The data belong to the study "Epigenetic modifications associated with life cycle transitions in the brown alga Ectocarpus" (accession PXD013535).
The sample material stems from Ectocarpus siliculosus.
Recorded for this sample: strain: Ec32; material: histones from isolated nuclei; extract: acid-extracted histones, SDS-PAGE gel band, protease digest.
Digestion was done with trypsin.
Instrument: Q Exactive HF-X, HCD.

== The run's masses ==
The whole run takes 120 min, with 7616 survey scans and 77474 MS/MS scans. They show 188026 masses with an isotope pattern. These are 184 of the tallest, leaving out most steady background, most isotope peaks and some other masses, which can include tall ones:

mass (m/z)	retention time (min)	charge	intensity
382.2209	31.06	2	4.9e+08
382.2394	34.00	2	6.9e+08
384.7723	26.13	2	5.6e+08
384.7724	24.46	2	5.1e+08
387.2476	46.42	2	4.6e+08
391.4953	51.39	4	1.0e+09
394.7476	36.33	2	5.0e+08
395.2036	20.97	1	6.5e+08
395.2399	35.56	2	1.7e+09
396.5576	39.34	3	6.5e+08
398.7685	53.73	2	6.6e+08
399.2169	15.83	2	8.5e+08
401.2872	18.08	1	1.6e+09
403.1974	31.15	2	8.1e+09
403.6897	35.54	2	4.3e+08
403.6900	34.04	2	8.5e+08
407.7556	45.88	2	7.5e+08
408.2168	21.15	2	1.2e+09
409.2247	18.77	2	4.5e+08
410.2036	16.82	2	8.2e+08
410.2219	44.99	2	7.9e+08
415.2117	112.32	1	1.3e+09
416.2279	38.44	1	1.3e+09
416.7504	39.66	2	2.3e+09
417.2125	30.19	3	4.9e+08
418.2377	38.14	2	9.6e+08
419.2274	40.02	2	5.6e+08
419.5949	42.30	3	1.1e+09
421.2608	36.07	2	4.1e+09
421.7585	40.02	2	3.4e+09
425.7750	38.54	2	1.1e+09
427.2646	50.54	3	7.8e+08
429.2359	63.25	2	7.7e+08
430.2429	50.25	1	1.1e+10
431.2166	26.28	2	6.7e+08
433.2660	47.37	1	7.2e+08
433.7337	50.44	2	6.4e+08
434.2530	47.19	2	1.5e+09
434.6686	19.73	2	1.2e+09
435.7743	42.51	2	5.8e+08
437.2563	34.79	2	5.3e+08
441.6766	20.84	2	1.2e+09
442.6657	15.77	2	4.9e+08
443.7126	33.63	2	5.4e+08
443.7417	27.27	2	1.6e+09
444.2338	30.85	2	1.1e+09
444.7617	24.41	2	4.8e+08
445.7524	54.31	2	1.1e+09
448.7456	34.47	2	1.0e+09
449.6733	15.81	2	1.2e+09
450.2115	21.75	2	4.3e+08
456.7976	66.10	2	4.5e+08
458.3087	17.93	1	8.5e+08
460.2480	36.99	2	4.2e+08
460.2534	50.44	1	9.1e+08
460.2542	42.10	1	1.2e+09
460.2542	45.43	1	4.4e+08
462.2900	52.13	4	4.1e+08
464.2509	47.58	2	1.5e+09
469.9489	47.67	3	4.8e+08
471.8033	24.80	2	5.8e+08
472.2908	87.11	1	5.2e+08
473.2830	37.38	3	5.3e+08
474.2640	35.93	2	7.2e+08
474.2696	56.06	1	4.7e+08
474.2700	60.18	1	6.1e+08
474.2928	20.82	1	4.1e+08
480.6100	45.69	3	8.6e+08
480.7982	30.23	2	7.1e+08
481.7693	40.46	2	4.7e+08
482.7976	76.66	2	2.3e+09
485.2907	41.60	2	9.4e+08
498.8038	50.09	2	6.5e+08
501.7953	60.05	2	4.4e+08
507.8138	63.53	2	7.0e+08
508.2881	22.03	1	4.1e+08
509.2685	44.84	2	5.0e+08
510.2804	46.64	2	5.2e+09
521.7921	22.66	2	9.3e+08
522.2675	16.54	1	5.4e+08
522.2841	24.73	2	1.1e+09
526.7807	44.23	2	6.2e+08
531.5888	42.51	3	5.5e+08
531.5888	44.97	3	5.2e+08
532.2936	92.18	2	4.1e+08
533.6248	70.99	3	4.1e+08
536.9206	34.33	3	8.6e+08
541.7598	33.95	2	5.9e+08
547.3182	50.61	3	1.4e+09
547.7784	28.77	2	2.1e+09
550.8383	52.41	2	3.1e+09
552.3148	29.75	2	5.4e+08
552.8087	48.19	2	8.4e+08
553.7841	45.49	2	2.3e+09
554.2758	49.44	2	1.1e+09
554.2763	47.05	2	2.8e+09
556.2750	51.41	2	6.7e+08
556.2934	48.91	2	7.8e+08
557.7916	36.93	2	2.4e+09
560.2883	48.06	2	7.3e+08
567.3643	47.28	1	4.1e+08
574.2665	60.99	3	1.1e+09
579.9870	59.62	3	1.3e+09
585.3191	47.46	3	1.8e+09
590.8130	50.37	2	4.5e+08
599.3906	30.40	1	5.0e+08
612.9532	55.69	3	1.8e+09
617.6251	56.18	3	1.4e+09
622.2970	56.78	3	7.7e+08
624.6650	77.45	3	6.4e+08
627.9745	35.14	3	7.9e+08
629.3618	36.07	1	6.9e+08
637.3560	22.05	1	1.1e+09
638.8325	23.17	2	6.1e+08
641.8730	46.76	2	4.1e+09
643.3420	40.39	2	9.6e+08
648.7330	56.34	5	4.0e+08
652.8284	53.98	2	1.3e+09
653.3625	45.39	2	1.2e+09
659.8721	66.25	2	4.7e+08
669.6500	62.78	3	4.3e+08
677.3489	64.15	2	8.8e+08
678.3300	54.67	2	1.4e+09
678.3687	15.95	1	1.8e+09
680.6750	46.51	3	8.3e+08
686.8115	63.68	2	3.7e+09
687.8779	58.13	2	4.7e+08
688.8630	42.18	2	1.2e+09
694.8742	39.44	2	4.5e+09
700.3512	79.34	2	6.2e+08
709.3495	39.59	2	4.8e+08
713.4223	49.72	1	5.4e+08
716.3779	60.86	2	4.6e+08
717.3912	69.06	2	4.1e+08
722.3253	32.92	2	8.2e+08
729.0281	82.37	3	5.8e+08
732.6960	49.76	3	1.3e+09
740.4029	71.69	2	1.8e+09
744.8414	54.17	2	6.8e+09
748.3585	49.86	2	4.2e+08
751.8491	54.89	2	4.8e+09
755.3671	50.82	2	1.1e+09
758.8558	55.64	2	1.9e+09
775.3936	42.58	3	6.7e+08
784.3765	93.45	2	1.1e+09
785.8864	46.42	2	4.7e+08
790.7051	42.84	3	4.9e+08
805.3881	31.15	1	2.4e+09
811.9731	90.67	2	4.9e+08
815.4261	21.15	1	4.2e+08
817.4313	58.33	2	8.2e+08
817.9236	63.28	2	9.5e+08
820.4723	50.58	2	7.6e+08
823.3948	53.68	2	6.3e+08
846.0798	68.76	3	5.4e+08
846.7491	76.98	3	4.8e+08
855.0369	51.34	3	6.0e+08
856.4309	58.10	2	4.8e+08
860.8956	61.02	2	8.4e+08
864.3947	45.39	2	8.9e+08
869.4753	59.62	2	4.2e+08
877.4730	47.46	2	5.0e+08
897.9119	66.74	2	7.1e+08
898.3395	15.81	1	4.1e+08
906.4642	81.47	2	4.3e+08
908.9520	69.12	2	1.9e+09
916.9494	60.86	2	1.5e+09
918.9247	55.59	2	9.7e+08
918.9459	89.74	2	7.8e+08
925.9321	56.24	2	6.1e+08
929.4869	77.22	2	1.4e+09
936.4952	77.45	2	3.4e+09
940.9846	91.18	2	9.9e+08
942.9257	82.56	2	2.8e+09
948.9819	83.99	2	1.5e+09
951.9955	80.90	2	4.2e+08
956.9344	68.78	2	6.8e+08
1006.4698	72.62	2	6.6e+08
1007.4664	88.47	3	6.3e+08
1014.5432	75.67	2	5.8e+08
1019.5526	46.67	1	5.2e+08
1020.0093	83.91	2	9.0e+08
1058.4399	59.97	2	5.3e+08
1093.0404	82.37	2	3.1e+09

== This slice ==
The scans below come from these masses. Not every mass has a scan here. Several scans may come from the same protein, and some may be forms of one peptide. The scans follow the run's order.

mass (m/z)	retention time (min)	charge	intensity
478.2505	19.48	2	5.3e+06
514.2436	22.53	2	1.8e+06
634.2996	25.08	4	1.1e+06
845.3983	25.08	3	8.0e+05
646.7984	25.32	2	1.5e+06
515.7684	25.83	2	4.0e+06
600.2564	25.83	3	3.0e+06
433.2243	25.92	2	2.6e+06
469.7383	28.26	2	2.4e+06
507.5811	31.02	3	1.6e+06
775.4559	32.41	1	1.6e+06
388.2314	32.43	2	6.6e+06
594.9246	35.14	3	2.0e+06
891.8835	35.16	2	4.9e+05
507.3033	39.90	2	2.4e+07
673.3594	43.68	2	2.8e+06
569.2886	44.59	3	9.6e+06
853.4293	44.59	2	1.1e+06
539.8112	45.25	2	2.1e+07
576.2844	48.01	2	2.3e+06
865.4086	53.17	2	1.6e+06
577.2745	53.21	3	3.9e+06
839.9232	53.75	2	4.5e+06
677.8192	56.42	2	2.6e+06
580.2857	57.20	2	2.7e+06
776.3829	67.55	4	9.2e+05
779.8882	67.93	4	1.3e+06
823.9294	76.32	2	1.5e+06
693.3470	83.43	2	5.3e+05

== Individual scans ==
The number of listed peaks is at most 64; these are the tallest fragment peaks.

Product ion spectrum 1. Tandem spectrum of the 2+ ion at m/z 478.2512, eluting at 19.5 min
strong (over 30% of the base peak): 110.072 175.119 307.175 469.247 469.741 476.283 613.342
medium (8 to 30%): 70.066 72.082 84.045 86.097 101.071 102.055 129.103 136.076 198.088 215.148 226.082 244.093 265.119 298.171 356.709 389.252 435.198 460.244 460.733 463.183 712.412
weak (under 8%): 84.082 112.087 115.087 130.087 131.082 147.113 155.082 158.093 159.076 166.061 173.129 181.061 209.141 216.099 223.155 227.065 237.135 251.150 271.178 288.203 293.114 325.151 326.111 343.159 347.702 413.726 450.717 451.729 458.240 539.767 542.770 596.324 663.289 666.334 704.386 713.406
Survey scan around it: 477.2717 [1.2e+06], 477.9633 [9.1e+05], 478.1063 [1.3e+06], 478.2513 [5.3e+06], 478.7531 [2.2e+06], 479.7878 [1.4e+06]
Putative peptide: QDVHSTIR
Reliability: secure
Source protein: FeS assembly protein SufD (Esi_0038_0073, D8LLY7)
Annotation:
* 72.082 = Imm-V
* 84.045 = Imm-Q-NH3
* 86.097 = Imm-L/I
* 101.071 = a1+
* 110.072 = Imm-H
* 112.087 = Imm-R-NH3
* 158.093 = y1-NH3+
* 175.119 = y1+
* 209.141 = int(VH-CO)
* 216.099 = a2+
* 226.082 = b2-H2O+
* 227.065 = b2-NH3+
* 237.135 = int(VH)
* 244.093 = b2+
* 271.178 = y2-NH3+
* 288.203 = y2+
* 298.171 = y5-H2O++
* 307.175 = y5++
* 325.151 = b3-H2O+
* 343.159 = b3+
* 347.702 = y6-H2O++
* 356.709 = y6++
* 389.252 = y3+
* 469.247 = prec-H2O++
* 469.741 = prec-NH3++
* 476.283 = y4+
* 613.342 = y5+
* 712.412 = y6+

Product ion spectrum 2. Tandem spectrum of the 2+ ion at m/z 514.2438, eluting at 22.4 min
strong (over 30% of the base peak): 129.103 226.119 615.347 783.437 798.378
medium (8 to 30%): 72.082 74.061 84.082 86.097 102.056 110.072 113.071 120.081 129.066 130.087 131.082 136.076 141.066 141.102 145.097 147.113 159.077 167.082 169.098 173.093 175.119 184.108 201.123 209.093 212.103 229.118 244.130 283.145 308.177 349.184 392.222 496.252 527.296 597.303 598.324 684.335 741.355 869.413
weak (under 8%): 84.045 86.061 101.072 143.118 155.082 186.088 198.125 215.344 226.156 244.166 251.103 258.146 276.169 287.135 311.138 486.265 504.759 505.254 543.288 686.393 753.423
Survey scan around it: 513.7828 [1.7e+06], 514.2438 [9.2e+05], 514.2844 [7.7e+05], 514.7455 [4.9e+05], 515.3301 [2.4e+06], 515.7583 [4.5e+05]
Putative peptide: GTAGGSTFSSR
Reliability: secure
Source protein: LsmAD domain-containing protein (Esi_0003_0075, D7FVW6)
Annotation:
* 74.061 = Imm-T
* 120.081 = Imm-F
* 131.082 = a2+
* 141.066 = b2-H2O+
* 159.077 = b2+
* 175.119 = y1+
* 186.088 = int(AGG)
* 212.103 = b3-H2O+
* 287.135 = b4+
* 349.184 = y3+
* 496.252 = y4+
* 597.303 = y5+
* 684.335 = y6+
* 741.355 = y7+
* 798.378 = y8+
* 869.413 = y9+

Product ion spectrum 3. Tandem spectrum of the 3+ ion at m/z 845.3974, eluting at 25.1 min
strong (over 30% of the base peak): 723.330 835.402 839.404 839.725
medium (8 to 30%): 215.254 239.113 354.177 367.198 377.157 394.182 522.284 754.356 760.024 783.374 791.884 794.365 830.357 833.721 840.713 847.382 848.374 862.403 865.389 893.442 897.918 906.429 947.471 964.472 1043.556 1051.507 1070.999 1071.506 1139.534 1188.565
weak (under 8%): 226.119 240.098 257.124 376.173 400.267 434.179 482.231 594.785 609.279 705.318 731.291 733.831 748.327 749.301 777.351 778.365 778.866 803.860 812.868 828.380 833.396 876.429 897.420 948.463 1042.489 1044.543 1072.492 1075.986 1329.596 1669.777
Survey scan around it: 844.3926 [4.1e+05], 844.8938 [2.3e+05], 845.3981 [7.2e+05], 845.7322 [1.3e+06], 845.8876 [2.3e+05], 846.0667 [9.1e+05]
Putative peptide: QQHGGGGGSVPQQQHSAVAPGSDGYK
Reliability: probable
Source protein: LsmAD domain-containing protein (Esi_0003_0075, D7FVW6)
Annotation:
* 226.119 = int(PQ)
* 239.113 = b2-H2O+
* 240.098 = b2-NH3+
* 257.124 = b2+
* 354.177 = int(PQQ)
* 367.198 = y3+
* 376.173 = b3-H2O+
* 377.157 = b3-NH3+
* 394.182 = b3+
* 434.179 = b4-NH3+
* 482.231 = y4+
* 594.785 = y12++
* 705.318 = y7-H2O+
* 723.330 = y7+
* 733.831 = b15-NH3++
* 749.301 = b9-NH3+
* 760.024 = y24+++
* 778.365 = y15-NH3++
* 778.866 = y15-NH3++ iso1
* 794.365 = y8+
* 812.868 = b17-NH3++
* 835.402 = y16++
* 839.725 = prec-NH3+++
* 847.382 = b10-H2O+
* 848.374 = b10-NH3+
* 862.403 = b18-NH3++
* 865.389 = b10+
* 876.429 = y17-NH3++
* 893.442 = y9+
* 897.420 = b19-H2O++
* 897.918 = b19-NH3++
* 906.429 = b19++
* 964.472 = y10+
* 1042.489 = y22++
* 1051.507 = y11+
* 1070.999 = y23++
* 1071.506 = y23++ iso1
* 1072.492 = b12-H2O+
* 1075.986 = b23-NH3++
* 1139.534 = y24++
* 1188.565 = y12+
* 1329.596 = b14-NH3+
* 1669.777 = y16+

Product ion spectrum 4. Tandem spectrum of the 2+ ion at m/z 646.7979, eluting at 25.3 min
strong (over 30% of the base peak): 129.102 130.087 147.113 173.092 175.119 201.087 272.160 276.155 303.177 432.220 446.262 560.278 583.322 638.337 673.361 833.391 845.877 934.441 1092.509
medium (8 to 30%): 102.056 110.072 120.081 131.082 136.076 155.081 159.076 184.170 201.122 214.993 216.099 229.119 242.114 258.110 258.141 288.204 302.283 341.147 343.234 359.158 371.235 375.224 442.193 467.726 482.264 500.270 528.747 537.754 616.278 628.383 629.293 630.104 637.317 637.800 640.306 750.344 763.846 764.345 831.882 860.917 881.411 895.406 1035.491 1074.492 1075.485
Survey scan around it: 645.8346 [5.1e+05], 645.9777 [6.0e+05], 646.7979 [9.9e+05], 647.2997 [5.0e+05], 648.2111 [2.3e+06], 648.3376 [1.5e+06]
Putative peptide: AEGTTC(+57.02)LQEQR
Reliability: secure
Source protein: FeS assembly protein SufD (Esi_0038_0073, D8LLY7)
Annotation:
* 102.056 = Imm-E
* 131.082 = int(GT-CO)
* 159.076 = int(GT)
* 173.092 = a2+
* 175.119 = y1+
* 201.087 = b2+
* 258.110 = b3+
* 303.177 = y2+
* 341.147 = b4-H2O+
* 359.158 = b4+
* 432.220 = y3+
* 442.193 = b5-H2O+
* 467.726 = y7++
* 537.754 = y9-H2O++
* 560.278 = y4+
* 637.800 = prec-H2O++
* 673.361 = y5+
* 833.391 = y6+
* 934.441 = y7+
* 1035.491 = y8+
* 1074.492 = y9-H2O+
* 1075.485 = y9-NH3+
* 1092.509 = y9+

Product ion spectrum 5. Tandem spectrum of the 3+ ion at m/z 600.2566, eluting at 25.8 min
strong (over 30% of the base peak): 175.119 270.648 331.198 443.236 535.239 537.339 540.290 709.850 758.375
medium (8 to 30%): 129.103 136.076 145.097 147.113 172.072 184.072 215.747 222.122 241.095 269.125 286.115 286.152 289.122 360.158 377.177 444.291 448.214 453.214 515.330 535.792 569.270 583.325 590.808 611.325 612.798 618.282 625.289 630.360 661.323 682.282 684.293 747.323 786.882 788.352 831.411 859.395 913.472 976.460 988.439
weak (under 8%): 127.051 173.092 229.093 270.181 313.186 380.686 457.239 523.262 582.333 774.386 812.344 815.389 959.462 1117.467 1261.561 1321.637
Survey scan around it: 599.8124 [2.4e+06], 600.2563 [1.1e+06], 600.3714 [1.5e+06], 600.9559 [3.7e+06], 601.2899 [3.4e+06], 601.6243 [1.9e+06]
Putative peptide: ATVTHDYAEEM(+15.99)SASDR
Reliability: secure
Source protein: FeS assembly protein SufD (Esi_0038_0073, D8LLY7)
Annotation:
* 136.076 = Imm-Y
* 145.097 = a2+
* 173.092 = b2+
* 175.119 = y1+
* 377.177 = y3+
* 448.214 = y4+
* 535.239 = y5+
* 618.282 = y6-CH4SO+
* 625.289 = b6+
* 682.282 = y6+
* 747.323 = y7-CH4SO+
* 788.352 = b7+
* 859.395 = b8+
* 988.439 = b9+
* 1117.467 = b10+
Probably co-isolated: GGGGGPPPHQQGYAPPGGGR, charge 3, m/z 600.96; its peaks: b3+ 172.072, b4+ 229.093, b5+ 286.115, y5+ 443.236, y6+ 540.290, y7+ 611.325, y8+ 774.386, y9+ 831.411, y10+ 959.462, b14+ 1261.561, y13+ 1321.637

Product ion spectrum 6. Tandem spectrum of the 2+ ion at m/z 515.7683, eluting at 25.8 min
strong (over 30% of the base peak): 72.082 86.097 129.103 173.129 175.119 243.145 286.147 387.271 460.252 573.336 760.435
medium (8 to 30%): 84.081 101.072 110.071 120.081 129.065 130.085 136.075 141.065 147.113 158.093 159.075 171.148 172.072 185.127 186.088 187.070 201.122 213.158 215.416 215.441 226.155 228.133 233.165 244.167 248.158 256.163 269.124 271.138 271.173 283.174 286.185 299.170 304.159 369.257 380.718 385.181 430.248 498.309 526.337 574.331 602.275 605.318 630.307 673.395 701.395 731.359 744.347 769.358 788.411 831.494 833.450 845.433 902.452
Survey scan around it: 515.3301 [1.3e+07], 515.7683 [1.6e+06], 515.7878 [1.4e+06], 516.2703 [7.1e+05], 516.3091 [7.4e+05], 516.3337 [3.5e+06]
Putative peptide: AGGGSQLGVER
Reliability: secure
Source protein: LsmAD domain-containing protein (Esi_0003_0075, D7FVW6)
Annotation:
* 72.082 = Imm-V
* 86.097 = Imm-L/I
* 101.072 = a2+
* 129.065 = b2+
* 158.093 = a3+
* 175.119 = y1+
* 186.088 = b3+
* 286.147 = y2-H2O+
* 299.170 = int(QLG)
* 304.159 = y2+
* 460.252 = y4+
* 573.336 = y5+
* 701.395 = y6+
* 788.411 = y7+
* 845.433 = y8+
* 902.452 = y9+
Probably co-isolated: GGGVSFGPKPK, charge 2, m/z 515.79; its peaks: y1+ 147.113, b3+ 172.072, y2+ 244.167, b4+ 271.138, y5+ 526.337, y7+ 760.435

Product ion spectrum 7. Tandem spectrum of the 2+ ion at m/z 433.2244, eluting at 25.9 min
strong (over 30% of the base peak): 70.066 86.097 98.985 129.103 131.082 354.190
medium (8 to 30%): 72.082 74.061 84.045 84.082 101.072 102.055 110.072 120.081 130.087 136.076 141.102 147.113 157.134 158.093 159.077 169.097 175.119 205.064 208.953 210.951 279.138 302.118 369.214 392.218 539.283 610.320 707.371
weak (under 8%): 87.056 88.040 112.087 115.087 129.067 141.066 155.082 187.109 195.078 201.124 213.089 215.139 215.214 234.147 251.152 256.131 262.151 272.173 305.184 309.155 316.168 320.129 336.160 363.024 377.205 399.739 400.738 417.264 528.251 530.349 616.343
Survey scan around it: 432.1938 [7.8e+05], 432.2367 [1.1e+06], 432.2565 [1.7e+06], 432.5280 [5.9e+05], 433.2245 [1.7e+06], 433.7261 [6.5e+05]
Putative peptide: SAPAFSASK
Reliability: secure
Source protein: LsmAD domain-containing protein (Esi_0003_0075, D7FVW6)
Annotation:
* 70.066 = Imm-P
* 84.082 = Imm-K-NH3
* 120.081 = Imm-F
* 129.103 = y1-H2O+
* 130.087 = y1-NH3+
* 131.082 = a2+
* 141.066 = b2-H2O+
* 141.102 = int(AP-CO)
* 147.113 = y1+
* 159.077 = b2+
* 169.097 = int(AP)
* 234.147 = y2+
* 256.131 = b3+
* 305.184 = y3+
* 309.155 = b4-H2O+
* 316.168 = int(PAF)
* 354.190 = y7++
* 392.218 = y4+
* 539.283 = y5+
* 610.320 = y6+
* 707.371 = y7+

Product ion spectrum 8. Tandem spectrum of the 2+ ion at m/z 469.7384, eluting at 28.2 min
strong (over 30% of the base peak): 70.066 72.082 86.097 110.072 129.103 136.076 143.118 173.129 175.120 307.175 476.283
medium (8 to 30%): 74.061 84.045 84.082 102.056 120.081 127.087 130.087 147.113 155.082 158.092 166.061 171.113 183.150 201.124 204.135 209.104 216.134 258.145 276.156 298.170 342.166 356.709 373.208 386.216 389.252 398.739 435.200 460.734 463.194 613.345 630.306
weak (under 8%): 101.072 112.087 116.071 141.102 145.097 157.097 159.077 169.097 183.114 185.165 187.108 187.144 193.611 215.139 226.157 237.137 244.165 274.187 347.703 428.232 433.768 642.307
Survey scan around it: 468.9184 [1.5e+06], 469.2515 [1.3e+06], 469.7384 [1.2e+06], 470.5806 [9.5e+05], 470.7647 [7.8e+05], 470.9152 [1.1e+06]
Against scan 1, this peptide measures about 17.03 Da lighter. Shared peaks include scan 1's y1+, y3+, y4+, y5+, y5++ and y6++.
Putative peptide: (-17.03)-QDVHSTIR
Reliability: secure
Source protein: FeS assembly protein SufD (Esi_0038_0073, D8LLY7)
Annotation:
* 72.082 = Imm-V
* 74.061 = Imm-T
* 84.045 = a1+
* 86.097 = Imm-L/I
* 101.072 = Imm-Q
* 110.072 = Imm-H
* 112.087 = Imm-R-NH3
* 158.092 = y1-NH3+
* 175.120 = y1+
* 187.144 = int(TI-CO)
* 215.139 = int(TI)
* 237.137 = int(VH)
* 298.170 = y5-H2O++
* 307.175 = y5++
* 347.703 = y6-H2O++
* 356.709 = y6++
* 389.252 = y3+
* 435.200 = a4+
* 460.734 = prec-H2O++
* 463.194 = b4+
* 476.283 = y4+
* 613.345 = y5+

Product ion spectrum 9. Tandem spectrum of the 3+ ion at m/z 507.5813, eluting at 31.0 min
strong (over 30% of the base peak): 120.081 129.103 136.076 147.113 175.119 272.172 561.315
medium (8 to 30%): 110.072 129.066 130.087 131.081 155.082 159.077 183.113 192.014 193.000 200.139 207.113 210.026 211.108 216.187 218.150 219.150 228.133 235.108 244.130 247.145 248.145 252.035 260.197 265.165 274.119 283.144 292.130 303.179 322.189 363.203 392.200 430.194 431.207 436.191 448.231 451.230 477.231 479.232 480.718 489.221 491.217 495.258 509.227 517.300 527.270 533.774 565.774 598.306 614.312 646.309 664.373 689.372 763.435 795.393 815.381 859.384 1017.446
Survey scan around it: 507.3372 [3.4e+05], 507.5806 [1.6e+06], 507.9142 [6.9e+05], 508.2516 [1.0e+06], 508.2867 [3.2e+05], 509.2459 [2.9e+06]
Putative peptide: FSGVLGTGGM(+15.99)ASHQR
Reliability: secure
Source protein: LsmAD domain-containing protein (Esi_0003_0075, D7FVW6)
Annotation:
* 110.072 = Imm-H
* 120.081 = Imm-F
* 175.119 = y1+
* 207.113 = a2+
* 235.108 = b2+
* 244.130 = int(SGV)
* 274.119 = b3-H2O+
* 292.130 = b3+
* 303.179 = y2+
* 430.194 = y8++
* 477.231 = y10-CH4SO++
* 480.718 = y9++
* 509.227 = y10++
* 527.270 = y4+
* 533.774 = y11-CH4SO++
* 565.774 = y11++
* 598.306 = y5+
* 859.384 = y8+
* 1017.446 = y10+

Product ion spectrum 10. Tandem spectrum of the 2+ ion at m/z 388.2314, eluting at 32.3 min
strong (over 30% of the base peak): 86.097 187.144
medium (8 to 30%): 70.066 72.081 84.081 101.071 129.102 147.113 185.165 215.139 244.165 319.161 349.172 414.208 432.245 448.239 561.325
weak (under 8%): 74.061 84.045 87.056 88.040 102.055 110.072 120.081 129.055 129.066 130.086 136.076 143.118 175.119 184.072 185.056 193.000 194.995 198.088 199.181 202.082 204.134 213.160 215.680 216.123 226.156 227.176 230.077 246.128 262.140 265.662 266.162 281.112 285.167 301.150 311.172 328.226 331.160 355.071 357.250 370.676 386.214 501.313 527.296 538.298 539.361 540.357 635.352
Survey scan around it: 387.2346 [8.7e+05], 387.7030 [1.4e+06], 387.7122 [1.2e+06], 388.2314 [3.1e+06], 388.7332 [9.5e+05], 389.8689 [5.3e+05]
Putative peptide: TLLVSDK
Reliability: secure
Source protein: FeS assembly protein SufD (Esi_0038_0073, D8LLY7)
Annotation:
* 72.081 = Imm-V
* 74.061 = a1+
* 84.081 = Imm-K-NH3
* 86.097 = Imm-L/I
* 88.040 = Imm-D
* 129.102 = y1-H2O+
* 130.086 = y1-NH3+
* 147.113 = y1+
* 185.165 = int(LV-CO)
* 187.144 = a2+
* 199.181 = int(LL-CO)
* 213.160 = int(LV)
* 215.139 = b2+
* 227.176 = int(LL)
* 262.140 = y2+
* 328.226 = b3+
* 331.160 = y3-H2O+
* 349.172 = y3+
* 448.239 = y4+
* 561.325 = y5+

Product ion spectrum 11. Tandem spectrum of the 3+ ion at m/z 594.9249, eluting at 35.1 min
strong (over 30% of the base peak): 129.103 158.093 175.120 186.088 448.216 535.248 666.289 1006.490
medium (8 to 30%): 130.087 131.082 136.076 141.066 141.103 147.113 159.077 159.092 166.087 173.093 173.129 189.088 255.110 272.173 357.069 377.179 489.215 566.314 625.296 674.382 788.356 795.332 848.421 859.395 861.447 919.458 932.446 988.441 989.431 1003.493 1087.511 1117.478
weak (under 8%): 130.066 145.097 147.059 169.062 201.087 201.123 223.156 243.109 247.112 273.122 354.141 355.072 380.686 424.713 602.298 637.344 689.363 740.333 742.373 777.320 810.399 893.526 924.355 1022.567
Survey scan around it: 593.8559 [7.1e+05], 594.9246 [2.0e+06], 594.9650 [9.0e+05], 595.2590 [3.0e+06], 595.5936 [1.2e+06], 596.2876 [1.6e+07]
Relative to scan 5, this peptide measures about 16.00 Da lighter. Shared peaks include that scan's b7+, b8+, b9+, b10+, y1+, y3+, y4+ and y5+. Shifted by that mass: that scan's y6+ to 666.289.
Putative peptide: ATVTHDYAEEMSASDR
Reliability: secure
Source protein: FeS assembly protein SufD (Esi_0038_0073, D8LLY7)
Annotation:
* 131.082 = int(SA-CO)
* 136.076 = Imm-Y
* 141.066 = int(SA-H2O)
* 145.097 = a2+
* 158.093 = y1-NH3+
* 159.077 = int(SA)
* 173.093 = b2+
* 173.129 = int(TV-CO)
* 175.120 = y1+
* 201.087 = int(AE)
* 201.123 = int(TV)
* 273.122 = y2-NH3+
* 354.141 = int(THD)
* 377.179 = y3+
* 448.216 = y4+
* 535.248 = y5+
* 625.296 = b6+
* 666.289 = y6+
* 777.320 = y7-H2O+
* 788.356 = b7+
* 795.332 = y7+
* 859.395 = b8+
* 988.441 = b9+
* 1117.478 = b10+

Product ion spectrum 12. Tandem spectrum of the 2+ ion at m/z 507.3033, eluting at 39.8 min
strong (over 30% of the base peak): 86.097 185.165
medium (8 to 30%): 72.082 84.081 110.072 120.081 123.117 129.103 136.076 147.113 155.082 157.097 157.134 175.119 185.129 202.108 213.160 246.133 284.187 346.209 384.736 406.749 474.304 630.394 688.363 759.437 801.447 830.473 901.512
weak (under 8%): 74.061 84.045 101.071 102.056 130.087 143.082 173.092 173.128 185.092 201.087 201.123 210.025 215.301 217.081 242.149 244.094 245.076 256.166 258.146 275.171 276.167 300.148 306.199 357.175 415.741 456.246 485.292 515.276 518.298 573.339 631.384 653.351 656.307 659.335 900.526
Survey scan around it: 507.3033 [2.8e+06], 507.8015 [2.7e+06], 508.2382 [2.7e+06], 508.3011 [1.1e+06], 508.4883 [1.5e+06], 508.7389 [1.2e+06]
Putative peptide: IVIDQVAQK
Reliability: secure
Source protein: FeS assembly protein SufD (Esi_0038_0073, D8LLY7)
Annotation:
* 72.082 = Imm-V
* 84.045 = Imm-Q-NH3
* 84.081 = Imm-K-NH3
* 86.097 = Imm-L/I
* 101.071 = Imm-Q
* 129.103 = y1-H2O+
* 130.087 = y1-NH3+
* 147.113 = y1+
* 185.165 = a2+
* 213.160 = b2+
* 244.094 = int(DQ)
* 258.146 = y2-NH3+
* 275.171 = y2+
* 346.209 = y3+
* 357.175 = int(IDQ)
* 456.246 = int(VIDQ)
* 573.339 = y5+
* 688.363 = y6+
* 801.447 = y7+

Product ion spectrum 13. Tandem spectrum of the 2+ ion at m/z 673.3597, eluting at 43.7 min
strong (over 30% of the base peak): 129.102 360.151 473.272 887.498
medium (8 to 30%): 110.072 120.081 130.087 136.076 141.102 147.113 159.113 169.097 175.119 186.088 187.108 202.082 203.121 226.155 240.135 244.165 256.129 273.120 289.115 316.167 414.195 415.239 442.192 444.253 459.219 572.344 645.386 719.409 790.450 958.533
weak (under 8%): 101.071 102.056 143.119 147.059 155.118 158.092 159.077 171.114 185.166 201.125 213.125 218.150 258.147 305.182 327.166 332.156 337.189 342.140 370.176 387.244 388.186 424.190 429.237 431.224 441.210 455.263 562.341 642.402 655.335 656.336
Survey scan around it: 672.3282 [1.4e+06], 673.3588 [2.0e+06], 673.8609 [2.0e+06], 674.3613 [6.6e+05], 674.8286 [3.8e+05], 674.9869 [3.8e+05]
Putative peptide: VSSNAPAFVPASAK
Reliability: secure
Source protein: LsmAD domain-containing protein (Esi_0003_0075, D7FVW6)
Annotation:
* 120.081 = Imm-F
* 129.102 = y1-H2O+
* 130.087 = y1-NH3+
* 147.113 = y1+
* 158.092 = int(NA-CO)
* 159.077 = int(AS)
* 159.113 = a2+
* 169.097 = b2-H2O+
* 186.088 = int(NA)
* 187.108 = b2+
* 201.125 = y2-NH3+
* 202.082 = int(SN)
* 218.150 = y2+
* 240.135 = int(APA)
* 256.129 = b3-H2O+
* 273.120 = int(SNA)
* 289.115 = int(SSN)
* 305.182 = y3+
* 316.167 = int(PAF)
* 327.166 = int(PASA)
* 360.151 = int(SSNA)
* 370.176 = b4-H2O+
* 388.186 = b4+
* 431.224 = a5+
* 441.210 = b5-H2O+
* 442.192 = b5-NH3+
* 444.253 = y9++
* 455.263 = y5-H2O+
* 459.219 = b5+
* 473.272 = y5+
* 572.344 = y6+
* 719.409 = y7+
* 790.450 = y8+
* 887.498 = y9+
* 958.533 = y10+

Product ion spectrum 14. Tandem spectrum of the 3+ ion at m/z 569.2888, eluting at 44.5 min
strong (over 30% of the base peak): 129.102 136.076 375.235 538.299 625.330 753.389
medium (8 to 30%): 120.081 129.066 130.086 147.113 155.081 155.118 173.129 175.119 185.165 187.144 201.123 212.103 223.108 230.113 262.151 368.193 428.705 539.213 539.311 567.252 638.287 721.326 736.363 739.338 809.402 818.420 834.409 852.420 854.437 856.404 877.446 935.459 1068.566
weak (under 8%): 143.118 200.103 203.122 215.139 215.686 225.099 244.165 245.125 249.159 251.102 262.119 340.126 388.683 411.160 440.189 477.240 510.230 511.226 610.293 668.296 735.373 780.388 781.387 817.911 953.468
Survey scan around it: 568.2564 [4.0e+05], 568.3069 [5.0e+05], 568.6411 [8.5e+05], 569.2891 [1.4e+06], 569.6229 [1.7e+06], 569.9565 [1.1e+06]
Putative peptide: AGADSHVTLTQSYLSR
Reliability: secure
Source protein: FeS assembly protein SufD (Esi_0038_0073, D8LLY7)
Annotation:
* 129.066 = b2+
* 136.076 = Imm-Y
* 173.129 = int(VT-CO)
* 175.119 = y1+
* 187.144 = int(TL-CO)
* 200.103 = b3+
* 201.123 = int(VT)
* 212.103 = int(TQ-H2O)
* 215.139 = int(TL)
* 223.108 = int(SY-CO)
* 225.099 = int(SH)
* 230.113 = int(TQ)
* 245.125 = y2-NH3+
* 251.102 = int(SY)
* 262.151 = y2+
* 340.126 = int(DSH)
* 368.193 = y6-H2O++
* 375.235 = y3+
* 411.160 = int(ADSH)
* 477.240 = b10++
* 538.299 = y4+
* 610.293 = a7+
* 625.330 = y5+
* 638.287 = b7+
* 721.326 = b8-H2O+
* 735.373 = y6-H2O+
* 736.363 = y6-NH3+
* 739.338 = b8+
* 753.389 = y6+
* 780.388 = y14-H2O++
* 809.402 = y15-NH3++
* 817.911 = y15++
* 818.420 = y15++ iso1
* 834.409 = b9-H2O+
* 852.420 = b9+
* 854.437 = y7+
* 935.459 = b10-H2O+
* 953.468 = b10+
* 1068.566 = y9+

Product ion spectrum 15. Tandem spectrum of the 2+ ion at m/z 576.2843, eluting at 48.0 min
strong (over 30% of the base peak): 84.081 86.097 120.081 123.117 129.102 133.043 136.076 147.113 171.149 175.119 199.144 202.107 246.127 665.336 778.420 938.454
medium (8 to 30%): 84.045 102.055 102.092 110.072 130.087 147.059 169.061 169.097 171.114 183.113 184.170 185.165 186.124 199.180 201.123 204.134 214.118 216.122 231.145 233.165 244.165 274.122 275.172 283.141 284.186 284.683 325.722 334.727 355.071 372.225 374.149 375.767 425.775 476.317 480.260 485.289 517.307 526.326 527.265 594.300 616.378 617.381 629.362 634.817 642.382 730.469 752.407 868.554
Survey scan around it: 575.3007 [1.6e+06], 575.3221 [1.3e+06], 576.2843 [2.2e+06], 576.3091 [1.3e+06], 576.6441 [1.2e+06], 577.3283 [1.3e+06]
Putative peptide: GGVC(+57.02)LANGFTR
Reliability: probable
Source protein: FeS assembly protein SufD (Esi_0038_0073, D8LLY7)
Annotation:
* 86.097 = Imm-L/I
* 120.081 = Imm-F
* 133.043 = Imm-C(cam)
* 175.119 = y1+
* 186.124 = a3+
* 214.118 = b3+
* 374.149 = b4+
* 480.260 = y4+
* 594.300 = y5+
* 665.336 = y6+
* 778.420 = y7+
* 938.454 = y8+

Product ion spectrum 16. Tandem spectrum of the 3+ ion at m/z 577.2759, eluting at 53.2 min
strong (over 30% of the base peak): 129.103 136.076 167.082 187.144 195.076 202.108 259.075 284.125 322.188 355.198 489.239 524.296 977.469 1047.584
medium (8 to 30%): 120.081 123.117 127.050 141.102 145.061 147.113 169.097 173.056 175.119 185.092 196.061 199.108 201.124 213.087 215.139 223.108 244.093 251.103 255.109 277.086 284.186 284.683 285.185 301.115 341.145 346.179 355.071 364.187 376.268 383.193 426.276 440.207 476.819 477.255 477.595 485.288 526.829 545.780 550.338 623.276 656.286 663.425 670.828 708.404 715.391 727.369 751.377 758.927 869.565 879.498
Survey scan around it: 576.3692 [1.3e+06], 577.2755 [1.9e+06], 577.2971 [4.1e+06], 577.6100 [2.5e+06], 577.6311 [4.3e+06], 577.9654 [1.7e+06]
Putative peptide: EM(+15.99)LSYLPEKDADFR
Reliability: secure
Source protein: FeS assembly protein SufD (Esi_0038_0073, D8LLY7)
Annotation:
* 120.081 = Imm-F
* 136.076 = Imm-Y
* 175.119 = y1+
* 213.087 = b2-CH4SO+
* 259.075 = b2-H2O+
* 277.086 = b2+
* 322.188 = y2+
* 346.179 = int(LSY-H2O)
* 355.198 = int(PEK)
* 364.187 = int(LSY)
* 489.239 = y8++
* 545.780 = y9++
* 623.276 = y5+
* 656.286 = int(PEKDAD)
* 670.828 = y11++
* 727.369 = y12++
* 751.377 = y6+
* 977.469 = y8+
Probably co-isolated: GDAGPADVPASEIFAGKK, charge 3, m/z 577.30; its peaks: y1+ 147.113, b2+ 173.056, b3+ 244.093, b4+ 301.115, y5+ 550.338, y8+ 879.498, y10+ 1047.584

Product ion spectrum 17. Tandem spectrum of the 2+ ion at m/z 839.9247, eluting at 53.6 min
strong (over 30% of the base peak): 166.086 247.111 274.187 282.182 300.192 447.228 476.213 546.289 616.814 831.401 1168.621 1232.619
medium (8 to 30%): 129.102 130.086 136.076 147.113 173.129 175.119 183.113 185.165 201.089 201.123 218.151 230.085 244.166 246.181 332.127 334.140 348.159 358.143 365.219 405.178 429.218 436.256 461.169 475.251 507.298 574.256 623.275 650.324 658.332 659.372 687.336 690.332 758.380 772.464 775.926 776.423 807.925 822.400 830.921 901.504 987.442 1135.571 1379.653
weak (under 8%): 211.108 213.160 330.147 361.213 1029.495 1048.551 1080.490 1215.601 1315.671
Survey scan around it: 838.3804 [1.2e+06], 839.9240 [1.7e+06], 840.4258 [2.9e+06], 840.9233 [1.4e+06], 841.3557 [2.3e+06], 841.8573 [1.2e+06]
Putative peptide: VTVM(+15.99)PSM(+15.99)EIIANDVK
Reliability: secure
Source protein: FeS assembly protein SufD (Esi_0038_0073, D8LLY7)
Annotation:
* 129.102 = y1-H2O+
* 130.086 = y1-NH3+
* 147.113 = y1+
* 173.129 = a2+
* 183.113 = b2-H2O+
* 201.123 = b2+
* 246.181 = y2+
* 247.111 = int(VM(+15.99))
* 282.182 = b3-H2O+
* 300.192 = b3+
* 330.147 = int(TVM(+15.99)-H2O)
* 332.127 = int(M(+15.99)PS)
* 348.159 = int(TVM(+15.99))
* 361.213 = y3+
* 429.218 = b4-H2O+
* 447.228 = b4+
* 461.169 = int(PSM(+15.99)E)
* 475.251 = y4+
* 546.289 = y5+
* 574.256 = int(PSM(+15.99)EI)
* 616.814 = y11++
* 658.332 = y12-CH4SO++
* 659.372 = y6+
* 687.336 = int(PSM(+15.99)EII)
* 690.332 = y12++
* 772.464 = y7+
* 807.925 = prec-CH4SO++
* 830.921 = prec-H2O++
* 901.504 = y8+
* 1135.571 = y10+
* 1168.621 = y11-CH4SO+
* 1215.601 = y11-NH3+
* 1232.619 = y11+
* 1379.653 = y12+

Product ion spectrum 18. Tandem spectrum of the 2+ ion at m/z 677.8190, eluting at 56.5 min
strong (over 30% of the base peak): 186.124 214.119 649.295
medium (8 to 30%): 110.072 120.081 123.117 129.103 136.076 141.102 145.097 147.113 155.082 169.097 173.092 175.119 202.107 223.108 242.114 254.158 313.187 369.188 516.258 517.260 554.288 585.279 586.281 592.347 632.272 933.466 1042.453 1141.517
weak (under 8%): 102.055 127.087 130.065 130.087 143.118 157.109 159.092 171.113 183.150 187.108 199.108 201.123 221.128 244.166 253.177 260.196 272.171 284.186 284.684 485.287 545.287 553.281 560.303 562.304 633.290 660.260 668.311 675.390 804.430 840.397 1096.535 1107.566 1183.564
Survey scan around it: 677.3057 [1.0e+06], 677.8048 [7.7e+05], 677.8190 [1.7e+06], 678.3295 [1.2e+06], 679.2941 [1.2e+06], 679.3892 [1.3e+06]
Putative peptide: NVVSDTADC(+57.02)VFK
Reliability: secure
Source protein: FeS assembly protein SufD (Esi_0038_0073, D8LLY7)
Annotation:
* 120.081 = Imm-F
* 129.103 = y1-H2O+
* 130.087 = y1-NH3+
* 147.113 = y1+
* 186.124 = a2+
* 214.119 = b2+
* 313.187 = b3+
* 553.281 = y4+
* 668.311 = y5+
* 840.397 = y7+
* 1042.453 = y9+
* 1141.517 = y10+
Probably co-isolated: ATSYEEIC(+57.02)AAIK, charge 2, m/z 678.33; its peaks: b2+ 173.092, y2+ 260.196, y5+ 562.304, y6+ 675.390, y7+ 804.430, y8+ 933.466, y9+ 1096.535, y10+ 1183.564

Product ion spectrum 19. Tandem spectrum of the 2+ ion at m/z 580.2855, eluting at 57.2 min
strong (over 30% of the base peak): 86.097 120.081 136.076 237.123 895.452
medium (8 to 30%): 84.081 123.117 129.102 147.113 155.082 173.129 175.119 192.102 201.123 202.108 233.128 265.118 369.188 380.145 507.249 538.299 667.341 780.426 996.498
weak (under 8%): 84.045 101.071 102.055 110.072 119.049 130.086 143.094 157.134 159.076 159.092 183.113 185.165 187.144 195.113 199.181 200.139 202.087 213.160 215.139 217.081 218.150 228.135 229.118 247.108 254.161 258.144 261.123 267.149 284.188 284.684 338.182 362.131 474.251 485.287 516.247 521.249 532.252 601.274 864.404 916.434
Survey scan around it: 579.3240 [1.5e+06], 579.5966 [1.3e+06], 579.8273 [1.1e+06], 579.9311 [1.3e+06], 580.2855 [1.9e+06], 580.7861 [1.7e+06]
Putative peptide: YTDLESLYR
Reliability: secure
Source protein: FeS assembly protein SufD (Esi_0038_0073, D8LLY7)
Annotation:
* 84.045 = Imm-E-H2O
* 86.097 = Imm-L/I
* 102.055 = Imm-E
* 136.076 = Imm-Y
* 173.129 = int(SL-CO)
* 175.119 = y1+
* 183.113 = int(SL-H2O)
* 201.123 = int(SL)
* 217.081 = int(TD)
* 229.118 = int(DL)
* 237.123 = a2+
* 247.108 = b2-H2O+
* 265.118 = b2+
* 338.182 = y2+
* 362.131 = b3-H2O+
* 380.145 = b3+
* 538.299 = y4+
* 667.341 = y5+
* 780.426 = y6+
* 895.452 = y7+
* 996.498 = y8+

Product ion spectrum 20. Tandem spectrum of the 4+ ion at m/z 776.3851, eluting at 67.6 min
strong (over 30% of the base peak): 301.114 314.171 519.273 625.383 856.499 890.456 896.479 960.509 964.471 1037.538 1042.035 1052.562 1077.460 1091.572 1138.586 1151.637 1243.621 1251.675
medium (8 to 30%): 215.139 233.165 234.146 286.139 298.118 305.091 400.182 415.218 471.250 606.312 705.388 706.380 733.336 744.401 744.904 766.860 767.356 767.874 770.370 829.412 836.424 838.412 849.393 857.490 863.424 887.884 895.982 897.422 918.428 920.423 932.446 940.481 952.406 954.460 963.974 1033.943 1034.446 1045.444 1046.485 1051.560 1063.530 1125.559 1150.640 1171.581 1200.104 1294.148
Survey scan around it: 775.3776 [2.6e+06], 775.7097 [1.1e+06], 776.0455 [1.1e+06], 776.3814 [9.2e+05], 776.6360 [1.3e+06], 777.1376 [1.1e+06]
Putative peptide: AEITTTSGC(+57.02)VYEGVFHVLTPGEEPRPGAK
Reliability: secure
Source protein: LsmAD domain-containing protein (Esi_0003_0075, D7FVW6)
Annotation:
* 286.139 = int(EGV)
* 305.091 = int(SGC(+57.02))
* 314.171 = b3+
* 415.218 = b4+
* 519.273 = y10++
* 625.383 = y6+
* 744.401 = y14++
* 744.904 = y14++ iso1
* 829.412 = y23+++
* 895.982 = y17++
* 896.479 = y17++ iso1
* 940.481 = y9+
* 960.509 = y18++
* 1037.538 = y10+
* 1042.035 = y19++
* 1091.572 = y20++
* 1138.586 = y11+
* 1171.581 = y21++
* 1200.104 = y22++
* 1243.621 = y23++
* 1251.675 = y12+
* 1294.148 = y24++

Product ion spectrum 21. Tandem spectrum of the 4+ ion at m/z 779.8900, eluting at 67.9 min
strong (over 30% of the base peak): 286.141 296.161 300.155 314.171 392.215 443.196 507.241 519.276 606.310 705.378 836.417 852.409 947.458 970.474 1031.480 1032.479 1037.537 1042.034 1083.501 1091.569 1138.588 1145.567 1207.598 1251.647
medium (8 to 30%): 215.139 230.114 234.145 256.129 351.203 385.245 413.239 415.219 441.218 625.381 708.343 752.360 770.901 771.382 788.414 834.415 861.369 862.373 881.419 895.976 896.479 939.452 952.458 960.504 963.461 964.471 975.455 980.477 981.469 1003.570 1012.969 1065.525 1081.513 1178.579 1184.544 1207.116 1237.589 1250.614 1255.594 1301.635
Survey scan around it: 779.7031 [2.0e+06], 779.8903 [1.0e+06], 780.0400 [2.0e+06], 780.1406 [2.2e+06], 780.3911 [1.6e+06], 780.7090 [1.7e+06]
Putative peptide: AEITTTSGC(+71.04)VYEGVFHVLTPGEEPRPGAK
Reliability: uncertain
Source protein: LsmAD domain-containing protein (Esi_0003_0075, D7FVW6), if the peptide is right
Annotation:
* 256.129 = int(TPG)
* 286.141 = int(EGV)
* 296.161 = b3-H2O+
* 314.171 = b3+
* 415.219 = b4+
* 519.276 = y10++
* 625.381 = y6+
* 895.976 = y17++
* 896.479 = y17++ iso1
* 960.504 = y18++
* 1037.537 = y10+
* 1042.034 = y19++
* 1091.569 = y20++
* 1138.588 = y11+
* 1178.579 = y21++
* 1207.116 = y22++
* 1237.589 = b23-H2O++
* 1250.614 = y23++
* 1251.647 = y12+

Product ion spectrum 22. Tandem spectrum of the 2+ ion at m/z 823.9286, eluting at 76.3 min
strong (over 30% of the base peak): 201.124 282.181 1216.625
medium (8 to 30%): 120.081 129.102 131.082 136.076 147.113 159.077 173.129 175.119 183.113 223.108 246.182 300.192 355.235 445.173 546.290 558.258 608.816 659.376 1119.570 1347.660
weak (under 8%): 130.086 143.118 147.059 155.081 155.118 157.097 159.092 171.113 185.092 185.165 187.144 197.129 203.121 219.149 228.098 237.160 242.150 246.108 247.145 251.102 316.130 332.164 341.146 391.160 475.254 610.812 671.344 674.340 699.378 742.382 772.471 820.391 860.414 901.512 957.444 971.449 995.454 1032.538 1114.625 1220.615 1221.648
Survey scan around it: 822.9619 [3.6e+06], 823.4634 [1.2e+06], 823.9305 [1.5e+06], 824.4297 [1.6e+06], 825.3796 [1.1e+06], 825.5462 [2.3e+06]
Compared with scan 17, the neutral mass is about 31.99 Da lighter. Shared peaks include that scan's b2+, b3+, y1+, y2+, y4+, y5+, y6+ and y8+. Shifted by that mass, divided by the ion's charge: that scan's y12+ to 1347.660, y12++ to 674.340.
Putative peptide: VTVMPSMEIIANDVK
Reliability: secure
Source protein: FeS assembly protein SufD (Esi_0038_0073, D8LLY7)
Annotation:
* 129.102 = y1-H2O+
* 130.086 = y1-NH3+
* 147.113 = y1+
* 157.097 = int(PS-CO)
* 173.129 = a2+
* 183.113 = b2-H2O+
* 185.092 = int(PS)
* 201.124 = b2+
* 246.182 = y2+
* 282.181 = b3-H2O+
* 300.192 = b3+
* 332.164 = int(TVM)
* 445.173 = int(PSME)
* 475.254 = y4+
* 546.290 = y5+
* 558.258 = int(PSMEI)
* 608.816 = y11++
* 659.376 = y6+
* 671.344 = int(PSMEII)
* 674.340 = y12++
* 901.512 = y8+
* 1032.538 = y9+
* 1119.570 = y10+
* 1216.625 = y11+
* 1347.660 = y12+

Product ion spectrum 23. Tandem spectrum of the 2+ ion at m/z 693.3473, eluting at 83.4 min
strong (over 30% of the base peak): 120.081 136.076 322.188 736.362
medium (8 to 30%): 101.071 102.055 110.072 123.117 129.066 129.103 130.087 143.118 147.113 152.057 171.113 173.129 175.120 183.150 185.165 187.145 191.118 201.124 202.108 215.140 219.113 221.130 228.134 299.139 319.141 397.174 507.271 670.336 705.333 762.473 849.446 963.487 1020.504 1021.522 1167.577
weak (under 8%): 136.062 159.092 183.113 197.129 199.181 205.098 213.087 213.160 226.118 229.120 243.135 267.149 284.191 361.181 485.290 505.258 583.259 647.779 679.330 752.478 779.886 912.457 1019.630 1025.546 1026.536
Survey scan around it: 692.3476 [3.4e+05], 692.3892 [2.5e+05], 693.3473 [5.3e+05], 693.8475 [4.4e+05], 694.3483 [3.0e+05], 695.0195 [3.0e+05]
Putative peptide: AFFGNLGLEDFR
Reliability: secure
Source protein: Domain repeat protein (Esi_0176_0032, D8LGR4)
Annotation:
* 102.055 = Imm-E
* 120.081 = Imm-F
* 175.120 = y1+
* 191.118 = a2+
* 219.113 = b2+
* 319.141 = int(FGN)
* 322.188 = y2+
* 679.330 = y5+
* 736.362 = y6+
* 849.446 = y7+
* 963.487 = y8+
* 1020.504 = y9+
* 1167.577 = y10+

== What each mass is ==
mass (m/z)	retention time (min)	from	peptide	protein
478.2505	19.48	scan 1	QDVHSTIR	FeS assembly protein SufD (D8LLY7)
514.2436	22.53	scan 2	GTAGGSTFSSR	LsmAD domain-containing protein (D7FVW6)
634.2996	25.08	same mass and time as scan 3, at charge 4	QQHGGGGGSVPQQQHSAVAPGSDGYK	LsmAD domain-containing protein (D7FVW6)
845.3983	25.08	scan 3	QQHGGGGGSVPQQQHSAVAPGSDGYK	LsmAD domain-containing protein (D7FVW6)
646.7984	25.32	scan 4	AEGTTC(+57.02)LQEQR	FeS assembly protein SufD (D8LLY7)
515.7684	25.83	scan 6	AGGGSQLGVER	LsmAD domain-containing protein (D7FVW6)
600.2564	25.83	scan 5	ATVTHDYAEEM(+15.99)SASDR	FeS assembly protein SufD (D8LLY7)
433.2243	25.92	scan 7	SAPAFSASK	LsmAD domain-containing protein (D7FVW6)
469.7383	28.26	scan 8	(-17.03)-QDVHSTIR	FeS assembly protein SufD (D8LLY7)
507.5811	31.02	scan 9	FSGVLGTGGM(+15.99)ASHQR	LsmAD domain-containing protein (D7FVW6)
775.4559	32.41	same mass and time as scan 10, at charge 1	TLLVSDK	FeS assembly protein SufD (D8LLY7)
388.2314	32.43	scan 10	TLLVSDK	FeS assembly protein SufD (D8LLY7)
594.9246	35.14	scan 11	ATVTHDYAEEMSASDR	FeS assembly protein SufD (D8LLY7)
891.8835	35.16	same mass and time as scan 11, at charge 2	ATVTHDYAEEMSASDR	FeS assembly protein SufD (D8LLY7)
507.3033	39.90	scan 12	IVIDQVAQK	FeS assembly protein SufD (D8LLY7)
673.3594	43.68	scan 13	VSSNAPAFVPASAK	LsmAD domain-containing protein (D7FVW6)
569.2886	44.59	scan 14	AGADSHVTLTQSYLSR	FeS assembly protein SufD (D8LLY7)
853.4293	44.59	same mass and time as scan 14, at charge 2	AGADSHVTLTQSYLSR	FeS assembly protein SufD (D8LLY7)
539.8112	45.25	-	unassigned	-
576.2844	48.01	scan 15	GGVC(+57.02)LANGFTR	FeS assembly protein SufD (D8LLY7)
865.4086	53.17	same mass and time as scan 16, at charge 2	EM(+15.99)LSYLPEKDADFR	FeS assembly protein SufD (D8LLY7)
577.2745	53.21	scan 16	EM(+15.99)LSYLPEKDADFR	FeS assembly protein SufD (D8LLY7)
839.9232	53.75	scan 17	VTVM(+15.99)PSM(+15.99)EIIANDVK	FeS assembly protein SufD (D8LLY7)
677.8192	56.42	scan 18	NVVSDTADC(+57.02)VFK	FeS assembly protein SufD (D8LLY7)
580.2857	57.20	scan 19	YTDLESLYR	FeS assembly protein SufD (D8LLY7)
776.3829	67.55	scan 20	AEITTTSGC(+57.02)VYEGVFHVLTPGEEPRPGAK	LsmAD domain-containing protein (D7FVW6)
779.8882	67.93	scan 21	AEITTTSGC(+71.04)VYEGVFHVLTPGEEPRPGAK (only a guess)	LsmAD domain-containing protein (D7FVW6), if the peptide is right
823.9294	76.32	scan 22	VTVMPSMEIIANDVK	FeS assembly protein SufD (D8LLY7)
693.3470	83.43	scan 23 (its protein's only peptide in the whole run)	AFFGNLGLEDFR	Domain repeat protein (D8LGR4) (rests on one peptide)

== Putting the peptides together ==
- Scans 1, 4, 5, 8, 10, 11, 12, 14, 15, 16, 17, 18, 19 and 22: 11 peptides of FeS assembly protein SufD (Esi_0038_0073, D8LLY7). These scans cover residues 162-170, 243-256, 313-339, 346-361, 417-424, 427-449, 452-460, 469-475 and 478-492 of its 524 residues.
- Scans 2, 3, 6, 7, 9, 13 and 20: 7 peptides of LsmAD domain-containing protein (Esi_0003_0075, D7FVW6). These scans cover residues 7-17, 54-88, 107-135, 206-216, 329-343 and 487-500 of its 632 residues. Scan 21 may belong here too.